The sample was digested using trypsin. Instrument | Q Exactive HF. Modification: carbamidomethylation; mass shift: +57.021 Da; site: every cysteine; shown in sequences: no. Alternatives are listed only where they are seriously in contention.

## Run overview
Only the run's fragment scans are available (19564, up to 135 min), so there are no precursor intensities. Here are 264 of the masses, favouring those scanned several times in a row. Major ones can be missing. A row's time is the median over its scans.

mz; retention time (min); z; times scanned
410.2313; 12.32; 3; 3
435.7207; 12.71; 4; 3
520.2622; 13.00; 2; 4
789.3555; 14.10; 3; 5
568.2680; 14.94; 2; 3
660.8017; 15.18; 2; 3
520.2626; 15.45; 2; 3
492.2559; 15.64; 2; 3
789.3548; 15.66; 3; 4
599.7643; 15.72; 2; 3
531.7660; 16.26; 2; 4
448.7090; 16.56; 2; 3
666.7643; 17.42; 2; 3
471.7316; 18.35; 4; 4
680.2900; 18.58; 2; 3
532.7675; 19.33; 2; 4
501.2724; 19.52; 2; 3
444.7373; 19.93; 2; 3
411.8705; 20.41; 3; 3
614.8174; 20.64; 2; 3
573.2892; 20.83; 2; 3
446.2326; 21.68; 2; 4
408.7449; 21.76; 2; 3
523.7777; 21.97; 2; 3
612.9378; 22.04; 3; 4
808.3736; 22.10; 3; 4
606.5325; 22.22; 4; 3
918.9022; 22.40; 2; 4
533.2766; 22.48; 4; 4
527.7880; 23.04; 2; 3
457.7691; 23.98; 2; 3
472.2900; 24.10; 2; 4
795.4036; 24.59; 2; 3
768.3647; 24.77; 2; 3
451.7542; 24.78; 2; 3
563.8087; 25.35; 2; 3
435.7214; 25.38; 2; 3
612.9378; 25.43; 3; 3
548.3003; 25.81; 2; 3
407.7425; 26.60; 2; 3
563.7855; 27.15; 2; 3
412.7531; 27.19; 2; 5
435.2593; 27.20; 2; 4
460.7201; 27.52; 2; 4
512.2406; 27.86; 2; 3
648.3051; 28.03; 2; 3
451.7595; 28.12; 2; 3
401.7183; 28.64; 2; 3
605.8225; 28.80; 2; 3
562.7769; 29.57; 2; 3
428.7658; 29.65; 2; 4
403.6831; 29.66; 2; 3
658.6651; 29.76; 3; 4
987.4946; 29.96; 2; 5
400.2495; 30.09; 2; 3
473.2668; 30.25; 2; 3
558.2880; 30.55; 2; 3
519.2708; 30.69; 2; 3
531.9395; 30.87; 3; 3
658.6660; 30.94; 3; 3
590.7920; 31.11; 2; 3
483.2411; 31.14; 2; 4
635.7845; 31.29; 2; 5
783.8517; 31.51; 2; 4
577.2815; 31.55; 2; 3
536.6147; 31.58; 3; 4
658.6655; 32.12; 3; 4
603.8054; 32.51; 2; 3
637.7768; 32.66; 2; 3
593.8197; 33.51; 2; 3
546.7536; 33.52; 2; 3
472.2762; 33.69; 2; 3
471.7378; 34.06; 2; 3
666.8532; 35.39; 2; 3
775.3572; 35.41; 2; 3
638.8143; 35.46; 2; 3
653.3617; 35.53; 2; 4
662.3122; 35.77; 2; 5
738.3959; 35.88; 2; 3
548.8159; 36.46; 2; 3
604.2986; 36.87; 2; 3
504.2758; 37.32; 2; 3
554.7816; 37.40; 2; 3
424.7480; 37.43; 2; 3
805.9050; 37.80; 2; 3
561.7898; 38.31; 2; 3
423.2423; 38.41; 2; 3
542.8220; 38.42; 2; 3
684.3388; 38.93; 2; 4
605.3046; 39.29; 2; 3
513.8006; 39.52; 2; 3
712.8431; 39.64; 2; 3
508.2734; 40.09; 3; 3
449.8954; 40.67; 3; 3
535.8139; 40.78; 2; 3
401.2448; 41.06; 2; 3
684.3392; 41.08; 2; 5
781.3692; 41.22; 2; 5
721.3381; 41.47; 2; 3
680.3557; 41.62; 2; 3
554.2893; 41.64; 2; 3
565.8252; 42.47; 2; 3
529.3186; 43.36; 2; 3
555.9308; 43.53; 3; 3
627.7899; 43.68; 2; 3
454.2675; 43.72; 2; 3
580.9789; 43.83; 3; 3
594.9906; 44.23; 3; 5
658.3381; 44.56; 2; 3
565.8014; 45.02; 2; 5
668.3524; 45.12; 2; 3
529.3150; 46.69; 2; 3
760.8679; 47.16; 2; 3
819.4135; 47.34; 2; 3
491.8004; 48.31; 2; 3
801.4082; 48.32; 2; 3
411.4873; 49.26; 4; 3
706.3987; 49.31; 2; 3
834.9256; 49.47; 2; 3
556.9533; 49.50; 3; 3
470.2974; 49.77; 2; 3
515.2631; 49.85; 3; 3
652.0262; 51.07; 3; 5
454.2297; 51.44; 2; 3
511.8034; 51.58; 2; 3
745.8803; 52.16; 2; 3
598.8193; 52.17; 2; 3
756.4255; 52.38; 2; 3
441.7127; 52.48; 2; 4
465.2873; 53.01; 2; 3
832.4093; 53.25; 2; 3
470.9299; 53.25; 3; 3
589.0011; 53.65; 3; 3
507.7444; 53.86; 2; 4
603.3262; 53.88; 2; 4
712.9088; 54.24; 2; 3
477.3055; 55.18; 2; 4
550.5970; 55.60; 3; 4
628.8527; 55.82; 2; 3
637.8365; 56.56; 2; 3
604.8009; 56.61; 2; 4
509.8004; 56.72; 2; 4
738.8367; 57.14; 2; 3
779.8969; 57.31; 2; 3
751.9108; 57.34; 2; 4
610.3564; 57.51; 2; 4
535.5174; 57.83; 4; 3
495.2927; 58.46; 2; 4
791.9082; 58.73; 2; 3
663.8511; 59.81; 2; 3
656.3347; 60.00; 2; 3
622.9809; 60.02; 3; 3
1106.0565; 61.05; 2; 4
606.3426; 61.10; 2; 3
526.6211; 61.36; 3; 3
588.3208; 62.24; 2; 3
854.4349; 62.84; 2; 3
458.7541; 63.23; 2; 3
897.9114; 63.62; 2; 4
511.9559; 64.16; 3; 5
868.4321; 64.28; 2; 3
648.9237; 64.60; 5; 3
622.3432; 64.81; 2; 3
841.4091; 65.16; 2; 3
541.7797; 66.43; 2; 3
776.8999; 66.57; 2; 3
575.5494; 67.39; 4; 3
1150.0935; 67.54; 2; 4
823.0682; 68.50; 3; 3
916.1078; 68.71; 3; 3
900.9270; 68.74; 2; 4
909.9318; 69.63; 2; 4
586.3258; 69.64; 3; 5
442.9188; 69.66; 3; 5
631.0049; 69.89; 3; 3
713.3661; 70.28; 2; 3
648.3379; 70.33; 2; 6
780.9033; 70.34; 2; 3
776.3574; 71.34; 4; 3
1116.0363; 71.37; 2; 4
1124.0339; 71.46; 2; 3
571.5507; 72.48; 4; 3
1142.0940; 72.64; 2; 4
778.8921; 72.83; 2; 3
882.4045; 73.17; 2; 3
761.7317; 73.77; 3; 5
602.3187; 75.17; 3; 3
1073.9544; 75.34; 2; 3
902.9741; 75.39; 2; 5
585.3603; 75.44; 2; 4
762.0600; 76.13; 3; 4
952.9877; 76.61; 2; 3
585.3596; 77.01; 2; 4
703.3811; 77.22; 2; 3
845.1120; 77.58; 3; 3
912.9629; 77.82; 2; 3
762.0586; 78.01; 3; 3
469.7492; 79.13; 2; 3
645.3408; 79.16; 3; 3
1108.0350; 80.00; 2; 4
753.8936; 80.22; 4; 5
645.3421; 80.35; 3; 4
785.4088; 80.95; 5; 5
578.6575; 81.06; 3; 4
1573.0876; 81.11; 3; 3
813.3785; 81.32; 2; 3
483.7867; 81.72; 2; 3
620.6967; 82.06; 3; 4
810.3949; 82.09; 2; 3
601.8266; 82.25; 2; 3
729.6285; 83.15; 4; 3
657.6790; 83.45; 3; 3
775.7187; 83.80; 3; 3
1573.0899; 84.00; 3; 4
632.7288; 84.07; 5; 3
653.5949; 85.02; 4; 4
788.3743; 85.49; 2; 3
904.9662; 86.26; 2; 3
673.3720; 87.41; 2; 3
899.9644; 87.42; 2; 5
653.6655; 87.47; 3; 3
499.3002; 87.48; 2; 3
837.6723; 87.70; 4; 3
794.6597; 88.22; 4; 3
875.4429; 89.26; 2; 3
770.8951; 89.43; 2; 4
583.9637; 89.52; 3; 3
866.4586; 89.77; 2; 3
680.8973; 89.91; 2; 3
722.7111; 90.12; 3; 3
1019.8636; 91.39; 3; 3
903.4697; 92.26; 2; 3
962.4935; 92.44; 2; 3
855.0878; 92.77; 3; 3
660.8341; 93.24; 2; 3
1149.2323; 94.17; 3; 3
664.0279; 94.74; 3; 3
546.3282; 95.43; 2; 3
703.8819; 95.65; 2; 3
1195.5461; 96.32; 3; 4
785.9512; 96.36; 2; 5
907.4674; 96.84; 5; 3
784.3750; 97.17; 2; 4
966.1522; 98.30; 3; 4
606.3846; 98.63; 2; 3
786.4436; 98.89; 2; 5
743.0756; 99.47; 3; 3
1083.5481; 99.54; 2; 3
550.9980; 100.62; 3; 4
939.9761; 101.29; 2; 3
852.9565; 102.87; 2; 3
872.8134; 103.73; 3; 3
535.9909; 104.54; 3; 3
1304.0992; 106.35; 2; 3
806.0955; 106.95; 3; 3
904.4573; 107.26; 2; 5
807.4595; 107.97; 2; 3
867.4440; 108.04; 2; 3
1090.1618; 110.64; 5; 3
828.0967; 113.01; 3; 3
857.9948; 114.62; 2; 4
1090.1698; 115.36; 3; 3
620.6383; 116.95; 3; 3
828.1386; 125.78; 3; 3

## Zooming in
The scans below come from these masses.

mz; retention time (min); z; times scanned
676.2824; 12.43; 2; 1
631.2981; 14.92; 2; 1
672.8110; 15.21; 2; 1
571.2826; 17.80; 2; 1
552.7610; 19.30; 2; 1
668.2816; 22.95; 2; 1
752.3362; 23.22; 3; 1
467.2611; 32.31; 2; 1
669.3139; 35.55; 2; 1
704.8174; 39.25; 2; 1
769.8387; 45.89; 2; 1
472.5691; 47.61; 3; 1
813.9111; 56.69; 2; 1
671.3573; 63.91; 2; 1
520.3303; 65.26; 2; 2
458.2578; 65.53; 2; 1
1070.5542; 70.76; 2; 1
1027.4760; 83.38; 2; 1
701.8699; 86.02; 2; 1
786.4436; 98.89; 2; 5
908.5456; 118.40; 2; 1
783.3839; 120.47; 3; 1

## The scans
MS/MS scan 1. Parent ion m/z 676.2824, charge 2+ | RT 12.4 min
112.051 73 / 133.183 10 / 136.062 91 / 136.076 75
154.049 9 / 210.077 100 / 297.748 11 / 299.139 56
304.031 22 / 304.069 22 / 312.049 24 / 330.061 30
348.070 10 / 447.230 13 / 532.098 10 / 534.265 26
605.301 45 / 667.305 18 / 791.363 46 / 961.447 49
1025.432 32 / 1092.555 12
Explained peaks:
447.230  y(4)+
534.265  y(5)+ +S
605.301  y(6)+ +A
791.363  y(8)+ +DA
1025.432  y(10)+ +SM[+15.9949]
299.139  a(2)+
136.076  imm. Y
Peptide candidates:
#1 YYSM[+15.9949]DAASASNR, strong

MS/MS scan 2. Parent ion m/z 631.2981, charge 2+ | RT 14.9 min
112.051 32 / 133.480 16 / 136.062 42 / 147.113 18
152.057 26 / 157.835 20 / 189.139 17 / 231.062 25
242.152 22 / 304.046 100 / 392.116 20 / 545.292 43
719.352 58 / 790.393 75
Explained peaks:
147.113  y(1)+ +K
545.292  y(5)+
719.352  y(7)+ +SS
790.393  y(8)+ +A
231.062  b(2)+ +DD
Peptide candidates:
#1 DDLQASSPETAK, strong

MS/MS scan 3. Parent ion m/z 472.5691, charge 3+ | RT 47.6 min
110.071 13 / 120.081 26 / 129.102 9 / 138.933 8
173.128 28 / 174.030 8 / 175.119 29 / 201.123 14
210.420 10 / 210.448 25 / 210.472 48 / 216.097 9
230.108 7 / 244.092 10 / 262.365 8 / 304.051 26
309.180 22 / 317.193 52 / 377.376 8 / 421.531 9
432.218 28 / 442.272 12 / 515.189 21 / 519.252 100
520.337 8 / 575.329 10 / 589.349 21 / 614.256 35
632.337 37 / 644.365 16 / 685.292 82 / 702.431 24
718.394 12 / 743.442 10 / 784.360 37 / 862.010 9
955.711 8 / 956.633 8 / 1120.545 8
Explained peaks:
175.119  y(1)+ +R
317.193  y(3)+ +AA
432.218  y(4)+ +D
519.252  y(5)+ +S
632.337  y(6)+ +L
515.189  b(4)+
614.256  b(5)+ +V
685.292  b(6)+ +A
784.360  b(7)+ +V
173.128  LS-CO internal
201.123  LS internal
110.071  imm. H
120.081  imm. F
Peptide candidates:
#1 DFDHVAVLSDAAR, very strong

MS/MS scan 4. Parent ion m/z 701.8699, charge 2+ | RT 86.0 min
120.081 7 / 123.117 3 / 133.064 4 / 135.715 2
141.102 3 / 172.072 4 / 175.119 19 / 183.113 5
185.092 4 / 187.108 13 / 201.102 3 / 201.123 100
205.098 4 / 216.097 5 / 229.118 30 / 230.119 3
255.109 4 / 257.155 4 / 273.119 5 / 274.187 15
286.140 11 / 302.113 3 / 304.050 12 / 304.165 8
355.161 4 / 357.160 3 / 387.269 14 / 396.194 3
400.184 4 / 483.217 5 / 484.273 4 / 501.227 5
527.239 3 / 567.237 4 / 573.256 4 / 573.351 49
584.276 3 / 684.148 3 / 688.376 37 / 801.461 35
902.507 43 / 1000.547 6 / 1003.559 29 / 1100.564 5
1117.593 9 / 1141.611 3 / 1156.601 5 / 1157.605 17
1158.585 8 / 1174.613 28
Explained peaks:
175.119  y(1)+ +R
274.187  y(2)+ +V
387.269  y(3)+ +I
573.351  y(4)+ +W
688.376  y(5)+ +D
801.461  y(6)+ +L
902.507  y(7)+ +T
1003.559  y(8)+ +T
1117.593  y(9)+ +N
1174.613  y(10)+ +G
229.118  b(2)+ +DL
286.140  b(3)+ +G
400.184  b(4)+ +N
501.227  b(5)+ +T
1100.564  y(9)-NH3+
1156.601  y(10)-H2O+
1157.605  y(10)-NH3+
483.217  b(5)-H2O+
584.276  b(6)-H2O+
201.123  a(2)+
172.072  GN internal
216.097  NT internal
255.109  GNT-H2O internal
273.119  GNT internal
302.113  DW internal
Peptide candidates:
#1 DLGNTTLDWIVR, very strong

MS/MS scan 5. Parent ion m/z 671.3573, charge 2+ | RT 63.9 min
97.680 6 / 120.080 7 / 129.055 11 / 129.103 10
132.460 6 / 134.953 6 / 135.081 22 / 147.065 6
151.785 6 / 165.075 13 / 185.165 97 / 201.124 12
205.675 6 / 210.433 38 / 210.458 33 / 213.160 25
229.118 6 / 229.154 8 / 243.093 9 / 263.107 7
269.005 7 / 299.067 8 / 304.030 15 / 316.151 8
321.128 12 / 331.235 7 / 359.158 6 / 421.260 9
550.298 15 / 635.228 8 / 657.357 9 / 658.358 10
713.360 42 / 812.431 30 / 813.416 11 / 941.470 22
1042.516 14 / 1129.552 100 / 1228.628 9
Explained peaks:
421.260  y(3)+ +FVR
550.298  y(4)+ +E
713.360  y(5)+ +Y
812.431  y(6)+ +V
941.470  y(7)+ +E
1042.516  y(8)+ +T
1129.552  y(9)+ +S
1228.628  y(10)+ +V
213.160  b(2)+ +LV
185.165  a(2)+
201.124  EV-CO internal
229.118  EV internal
120.080  imm. F
Peptide candidates:
#1 LVSTEVYEFVR, very strong

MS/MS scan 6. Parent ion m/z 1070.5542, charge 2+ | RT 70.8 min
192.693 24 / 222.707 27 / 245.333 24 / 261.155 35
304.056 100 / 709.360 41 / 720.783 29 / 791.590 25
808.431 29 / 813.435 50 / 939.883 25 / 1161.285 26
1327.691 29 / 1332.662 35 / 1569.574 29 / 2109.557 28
Explained peaks:
261.155  y(2)+ +NK
813.435  y(7)+
1332.662  y(12)+
709.360  b(7)+
808.431  b(8)+ +V
Peptide candidates:
#1 NLSLSGHVGFDSLPDQLVNK, weak

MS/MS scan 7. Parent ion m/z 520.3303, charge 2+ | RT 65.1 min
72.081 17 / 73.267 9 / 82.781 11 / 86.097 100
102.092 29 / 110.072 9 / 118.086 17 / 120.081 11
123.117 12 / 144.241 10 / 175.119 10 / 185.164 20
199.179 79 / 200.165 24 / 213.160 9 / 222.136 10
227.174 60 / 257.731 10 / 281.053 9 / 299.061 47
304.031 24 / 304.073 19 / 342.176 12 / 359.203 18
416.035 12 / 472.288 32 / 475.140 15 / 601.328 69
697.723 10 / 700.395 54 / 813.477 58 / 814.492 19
Explained peaks:
175.119  y(1)+ +R
359.203  y(3)+ +PS
472.288  y(4)+ +I
601.328  y(5)+ +E
700.395  y(6)+ +V
813.477  y(7)+ +L
227.174  b(2)+ +LL
342.176  y(3)-NH3+
199.179  a(2)+
185.164  LV-CO internal
213.160  LV internal
72.081  imm. V
86.097  imm. L/I
Peptide candidates:
#1 LLLVEIPSR, very strong

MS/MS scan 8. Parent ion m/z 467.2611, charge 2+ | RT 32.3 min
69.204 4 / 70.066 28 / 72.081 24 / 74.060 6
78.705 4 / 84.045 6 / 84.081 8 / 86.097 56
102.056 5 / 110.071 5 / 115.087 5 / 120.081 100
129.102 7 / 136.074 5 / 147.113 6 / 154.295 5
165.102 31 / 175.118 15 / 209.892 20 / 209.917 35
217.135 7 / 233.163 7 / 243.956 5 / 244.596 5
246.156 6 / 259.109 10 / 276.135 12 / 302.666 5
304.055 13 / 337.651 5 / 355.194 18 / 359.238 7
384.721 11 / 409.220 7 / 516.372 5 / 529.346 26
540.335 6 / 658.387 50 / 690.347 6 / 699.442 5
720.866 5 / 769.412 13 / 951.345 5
Explained peaks:
175.118  y(1)+ +R
246.156  y(2)+ +A
359.238  y(3)+ +I
529.346  y(5)+ +GL
658.387  y(6)+ +E
276.135  b(2)+ +FQ
769.412  y(7)-NH3+
384.721  y(7)-H2O++
259.109  b(2)-NH3+
84.045  imm. E-H2O
86.097  imm. L/I
102.056  imm. E
120.081  imm. F
Peptide candidates:
#1 FQEGLIAR, very strong

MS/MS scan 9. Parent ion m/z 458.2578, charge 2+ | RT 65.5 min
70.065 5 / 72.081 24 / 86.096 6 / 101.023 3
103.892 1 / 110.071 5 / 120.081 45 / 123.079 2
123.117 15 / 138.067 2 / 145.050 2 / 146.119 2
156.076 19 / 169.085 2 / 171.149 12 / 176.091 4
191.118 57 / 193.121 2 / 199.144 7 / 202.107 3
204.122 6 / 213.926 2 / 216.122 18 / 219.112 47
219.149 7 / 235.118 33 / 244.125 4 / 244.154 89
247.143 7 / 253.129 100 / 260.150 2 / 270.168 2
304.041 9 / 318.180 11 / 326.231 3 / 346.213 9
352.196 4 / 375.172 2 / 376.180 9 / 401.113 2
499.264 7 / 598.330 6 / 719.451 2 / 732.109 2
Explained peaks:
156.076  y(1)+ +H
253.129  y(2)+ +P
352.196  y(3)+ +V
499.264  y(4)+ +F
598.330  y(5)+ +V
219.112  b(2)+ +AF
318.180  b(3)+ +V
138.067  y(1)-H2O+
235.118  y(2)-H2O+
191.118  a(2)+
171.149  VV-CO internal
199.144  VV internal
219.149  FV-CO internal
247.143  FV internal
346.213  FVV internal
70.065  imm. P
72.081  imm. V
110.071  imm. H
120.081  imm. F
Peptide candidates:
#1 AFVVFVPH, very strong

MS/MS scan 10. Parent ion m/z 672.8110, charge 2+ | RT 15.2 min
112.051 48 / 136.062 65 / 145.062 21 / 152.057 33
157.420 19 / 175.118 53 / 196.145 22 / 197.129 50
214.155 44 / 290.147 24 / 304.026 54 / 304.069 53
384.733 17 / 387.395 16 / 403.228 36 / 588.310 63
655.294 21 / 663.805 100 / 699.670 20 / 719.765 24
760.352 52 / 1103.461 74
Explained peaks:
175.118  y(1)+ +R
290.147  y(2)+ +D
403.228  y(3)+ +L
588.310  y(5)+ +GQ
760.352  y(7)+ +GD
1103.461  y(10)+ +DNN
214.155  a(2)+
663.805  prec-H2O++
Peptide candidates:
#1 QLDNNGDGQLDR, very strong

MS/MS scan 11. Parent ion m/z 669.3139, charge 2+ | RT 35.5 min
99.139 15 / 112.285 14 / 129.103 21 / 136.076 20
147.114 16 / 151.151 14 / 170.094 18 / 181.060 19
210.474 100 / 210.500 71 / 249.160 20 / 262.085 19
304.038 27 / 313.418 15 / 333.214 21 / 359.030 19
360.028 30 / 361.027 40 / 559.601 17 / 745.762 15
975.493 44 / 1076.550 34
Explained peaks:
147.114  y(1)+ +K
333.214  y(3)+ +SV
975.493  y(9)+
1076.550  y(10)+ +T
262.085  b(2)+ +NM[+15.9949]
129.103  y(1)-H2O+
Peptide candidates:
#1 NM[+15.9949]TGEDLDLSVK, strong

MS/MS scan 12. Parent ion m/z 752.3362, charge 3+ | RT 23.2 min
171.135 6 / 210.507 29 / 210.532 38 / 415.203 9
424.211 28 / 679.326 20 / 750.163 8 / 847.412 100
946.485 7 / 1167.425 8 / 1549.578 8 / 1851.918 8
Explained peaks:
679.326  y(6)+
847.412  y(8)+ +PA
424.211  y(8)++
946.485  y(9)+ +V
1167.425  b(10)+
415.203  y(8)-H2O++
Peptide candidates:
#1 FSSETQENDEAAVPATSSQEK, weak

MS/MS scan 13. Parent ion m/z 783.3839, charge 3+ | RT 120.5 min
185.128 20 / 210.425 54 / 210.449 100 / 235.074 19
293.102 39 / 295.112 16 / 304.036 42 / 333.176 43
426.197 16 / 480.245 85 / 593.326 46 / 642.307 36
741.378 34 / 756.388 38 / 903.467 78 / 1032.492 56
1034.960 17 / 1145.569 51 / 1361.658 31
Explained peaks:
333.176  y(3)+ +GEK
480.245  y(4)+ +F
593.326  y(5)+ +L
756.388  y(6)+ +Y
903.467  y(7)+ +F
1032.492  y(8)+ +E
1145.569  y(9)+ +L
1361.658  y(11)+ +SE
185.128  b(2)+ +LA
642.307  b(7)+
741.378  b(8)+ +V
235.074  M[+15.9949]S internal
Peptide candidates:
#1 LADGVADVVM[+15.9949]SELEFYLFGEK, very strong

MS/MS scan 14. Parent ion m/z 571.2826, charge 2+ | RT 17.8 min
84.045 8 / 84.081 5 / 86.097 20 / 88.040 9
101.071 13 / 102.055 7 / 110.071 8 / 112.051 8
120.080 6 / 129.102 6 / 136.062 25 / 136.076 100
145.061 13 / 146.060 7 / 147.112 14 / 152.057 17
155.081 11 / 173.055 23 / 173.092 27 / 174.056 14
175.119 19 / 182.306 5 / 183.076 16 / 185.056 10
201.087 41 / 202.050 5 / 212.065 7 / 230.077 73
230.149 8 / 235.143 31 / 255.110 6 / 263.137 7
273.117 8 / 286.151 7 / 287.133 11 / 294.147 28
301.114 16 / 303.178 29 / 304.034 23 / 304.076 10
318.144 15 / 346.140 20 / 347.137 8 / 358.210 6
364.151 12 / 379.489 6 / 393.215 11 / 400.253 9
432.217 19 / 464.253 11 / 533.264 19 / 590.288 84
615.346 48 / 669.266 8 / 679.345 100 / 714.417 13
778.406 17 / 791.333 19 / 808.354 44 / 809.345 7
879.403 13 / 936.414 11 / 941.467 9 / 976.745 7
Explained peaks:
147.112  y(1)+ +K
294.147  y(2)+ +M[+15.9949]
393.215  y(3)+ +V
464.253  y(4)+ +A
679.345  y(6)+ +SQ
778.406  y(7)+ +V
941.467  y(8)+ +Y
201.087  b(2)+ +EA
364.151  b(3)+ +Y
129.102  y(1)-H2O+
230.149  y(2)-CH4SO+
400.253  y(4)-CH4SO+
615.346  y(6)-CH4SO+
714.417  y(7)-CH4SO+
183.076  b(2)-H2O+
346.140  b(3)-H2O+
102.055  a(1)+
173.092  a(2)+
287.133  SQA internal
84.045  imm. E-H2O
84.081  imm. K-NH3
101.071  imm. Q
136.076  imm. Y
Peptide candidates:
#1 EAYVSQAVM[+15.9949]K, very strong

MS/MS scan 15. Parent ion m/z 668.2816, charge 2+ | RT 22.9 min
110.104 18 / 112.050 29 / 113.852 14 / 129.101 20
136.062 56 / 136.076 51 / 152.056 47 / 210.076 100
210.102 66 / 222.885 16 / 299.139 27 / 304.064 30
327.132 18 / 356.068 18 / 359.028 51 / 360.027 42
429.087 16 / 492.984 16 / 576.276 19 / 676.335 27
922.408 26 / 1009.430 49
Explained peaks:
676.335  y(7)+
922.408  y(9)+ +MD
1009.430  y(10)+ +S
327.132  b(2)+ +YY
299.139  a(2)+
136.076  imm. Y
Peptide candidates:
#1 YYSMDAASASNR, strong

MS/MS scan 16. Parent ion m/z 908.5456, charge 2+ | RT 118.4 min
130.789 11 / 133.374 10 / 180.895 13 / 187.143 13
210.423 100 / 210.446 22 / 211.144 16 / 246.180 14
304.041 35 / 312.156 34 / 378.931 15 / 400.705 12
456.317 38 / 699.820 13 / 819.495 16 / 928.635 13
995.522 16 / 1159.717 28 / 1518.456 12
Explained peaks:
246.180  y(2)+ +VK
456.317  y(4)+ +PL
819.495  y(7)+ +LSY
1159.717  y(10)+ +NLL
312.156  b(3)-H2O+
Peptide candidates:
#1 DTLLTLNLLLSYPLVK, strong

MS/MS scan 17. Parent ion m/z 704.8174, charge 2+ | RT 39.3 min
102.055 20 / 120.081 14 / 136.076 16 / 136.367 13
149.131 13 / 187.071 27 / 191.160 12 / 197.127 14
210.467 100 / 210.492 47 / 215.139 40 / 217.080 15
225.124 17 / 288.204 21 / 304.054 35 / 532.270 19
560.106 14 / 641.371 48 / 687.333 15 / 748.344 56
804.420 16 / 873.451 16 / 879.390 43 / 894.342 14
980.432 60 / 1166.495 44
Explained peaks:
288.204  y(2)+ +LR
532.270  y(4)+ +DE
748.344  y(6)+ +SE
879.390  y(7)+ +M
980.432  y(8)+ +T
1166.495  y(10)+ +GE
225.124  b(2)-H2O+
102.055  a(1)+
215.139  a(2)+
187.071  GE internal
217.080  SE internal
Peptide candidates:
#1 ELGETMSEDELR, very strong

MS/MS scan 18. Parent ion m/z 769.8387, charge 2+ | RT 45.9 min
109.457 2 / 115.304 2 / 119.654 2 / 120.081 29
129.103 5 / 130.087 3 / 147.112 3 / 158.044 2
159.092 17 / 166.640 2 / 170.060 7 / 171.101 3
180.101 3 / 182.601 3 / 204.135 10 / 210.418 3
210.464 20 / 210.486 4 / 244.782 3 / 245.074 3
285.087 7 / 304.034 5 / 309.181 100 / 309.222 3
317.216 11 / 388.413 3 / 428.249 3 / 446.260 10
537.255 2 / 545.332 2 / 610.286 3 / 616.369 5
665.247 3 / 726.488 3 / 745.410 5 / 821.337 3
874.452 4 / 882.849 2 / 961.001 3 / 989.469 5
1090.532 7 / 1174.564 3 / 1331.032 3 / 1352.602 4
Explained peaks:
147.112  y(1)+ +K
204.135  y(2)+ +G
317.216  y(3)+ +L
446.260  y(4)+ +E
545.332  y(5)+ +V
616.369  y(6)+ +A
745.410  y(7)+ +E
874.452  y(8)+ +E
989.469  y(9)+ +D
1090.532  y(10)+ +T
1352.602  y(12)+ +DM[+15.9949]
129.103  y(1)-H2O+
130.087  y(1)-NH3+
428.249  y(4)-H2O+
537.255  y(10)-NH3++
610.286  y(11)-H2O++
159.092  imm. W
Peptide candidates:
#1 WDM[+15.9949]TDEEAVELGK, very strong

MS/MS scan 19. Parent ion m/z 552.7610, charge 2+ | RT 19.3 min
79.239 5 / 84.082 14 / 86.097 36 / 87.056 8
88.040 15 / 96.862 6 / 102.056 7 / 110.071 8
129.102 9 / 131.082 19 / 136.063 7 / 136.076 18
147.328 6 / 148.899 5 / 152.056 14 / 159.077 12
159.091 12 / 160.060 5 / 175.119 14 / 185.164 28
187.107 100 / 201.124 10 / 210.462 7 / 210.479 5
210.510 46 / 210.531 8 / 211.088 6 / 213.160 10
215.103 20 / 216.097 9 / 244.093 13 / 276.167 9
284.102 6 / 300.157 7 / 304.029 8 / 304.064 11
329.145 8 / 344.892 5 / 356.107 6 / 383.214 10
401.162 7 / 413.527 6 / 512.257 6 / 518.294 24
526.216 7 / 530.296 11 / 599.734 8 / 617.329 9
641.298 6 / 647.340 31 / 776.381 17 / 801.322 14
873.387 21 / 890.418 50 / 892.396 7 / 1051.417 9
Explained peaks:
175.119  y(1)+ +R
276.167  y(2)+ +T
518.294  y(4)+ +EI
647.340  y(5)+ +E
776.381  y(6)+ +E
890.418  y(7)+ +N
215.103  b(2)+ +DV
329.145  b(3)+ +N
873.387  y(7)-NH3+
88.040  a(1)+
187.107  a(2)+
216.097  NE-CO internal
244.093  NE internal
86.097  imm. L/I
87.056  imm. N
102.056  imm. E
Peptide candidates:
#1 DVNEEEITR, very strong

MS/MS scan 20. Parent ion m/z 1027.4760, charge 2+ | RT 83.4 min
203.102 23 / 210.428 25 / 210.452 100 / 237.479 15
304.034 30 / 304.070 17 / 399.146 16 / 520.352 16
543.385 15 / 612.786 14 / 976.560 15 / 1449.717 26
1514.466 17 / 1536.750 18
Explained peaks:
520.352  y(4)+
976.560  y(8)+
1449.717  y(13)+
1536.750  y(14)+ +S
399.146  b(4)-H2O+
203.102  a(2)+
Peptide candidates:
#1 TEGETSGEDGDIEDVLFLK, weak

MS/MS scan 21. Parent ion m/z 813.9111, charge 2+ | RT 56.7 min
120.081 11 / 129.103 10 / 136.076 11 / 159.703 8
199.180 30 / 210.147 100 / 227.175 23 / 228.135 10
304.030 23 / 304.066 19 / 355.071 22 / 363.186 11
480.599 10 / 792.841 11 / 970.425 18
Explained peaks:
363.186  y(3)+ +TDK
970.425  y(8)+
227.175  b(2)+ +LL
129.103  y(1)-H2O+
199.180  a(2)+
136.076  imm. Y
Peptide candidates:
#1 LLESTLEVSEYTDK, weak

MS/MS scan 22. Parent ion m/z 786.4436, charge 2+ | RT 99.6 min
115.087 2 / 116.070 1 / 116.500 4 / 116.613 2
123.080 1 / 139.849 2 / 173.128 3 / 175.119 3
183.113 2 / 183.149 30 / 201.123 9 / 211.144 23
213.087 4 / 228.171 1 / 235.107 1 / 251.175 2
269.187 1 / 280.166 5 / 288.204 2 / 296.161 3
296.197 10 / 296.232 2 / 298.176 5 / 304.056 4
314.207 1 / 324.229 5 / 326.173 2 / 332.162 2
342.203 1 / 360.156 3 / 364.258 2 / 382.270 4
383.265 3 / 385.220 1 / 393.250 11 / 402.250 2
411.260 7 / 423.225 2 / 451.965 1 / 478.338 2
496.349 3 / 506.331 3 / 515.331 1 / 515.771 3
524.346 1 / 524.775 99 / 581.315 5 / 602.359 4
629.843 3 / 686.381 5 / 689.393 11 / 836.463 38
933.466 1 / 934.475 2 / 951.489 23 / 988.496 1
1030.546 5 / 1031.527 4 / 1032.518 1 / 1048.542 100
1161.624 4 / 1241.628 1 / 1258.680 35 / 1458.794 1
Explained peaks: nothing assigned
Peptide candidates: no peptide assigned

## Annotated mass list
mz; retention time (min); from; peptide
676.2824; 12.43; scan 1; YYSM[+15.9949]DAASASNR
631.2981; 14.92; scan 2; DDLQASSPETAK
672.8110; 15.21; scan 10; QLDNNGDGQLDR
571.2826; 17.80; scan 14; EAYVSQAVM[+15.9949]K
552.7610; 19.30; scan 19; DVNEEEITR
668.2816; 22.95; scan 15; YYSMDAASASNR
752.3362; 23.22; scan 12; FSSETQENDEAAVPATSSQEK (uncertain)
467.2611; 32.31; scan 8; FQEGLIAR
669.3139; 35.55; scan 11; NM[+15.9949]TGEDLDLSVK
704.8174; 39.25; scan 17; ELGETMSEDELR
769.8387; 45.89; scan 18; WDM[+15.9949]TDEEAVELGK
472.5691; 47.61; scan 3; DFDHVAVLSDAAR
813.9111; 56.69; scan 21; LLESTLEVSEYTDK (uncertain)
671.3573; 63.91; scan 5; LVSTEVYEFVR
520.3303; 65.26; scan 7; LLLVEIPSR
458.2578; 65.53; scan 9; AFVVFVPH
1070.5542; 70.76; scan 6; NLSLSGHVGFDSLPDQLVNK (uncertain)
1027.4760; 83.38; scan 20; TEGETSGEDGDIEDVLFLK (uncertain)
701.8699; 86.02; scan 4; DLGNTTLDWIVR
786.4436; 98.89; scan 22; unassigned
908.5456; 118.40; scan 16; DTLLTLNLLLSYPLVK
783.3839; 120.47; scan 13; LADGVADVVM[+15.9949]SELEFYLFGEK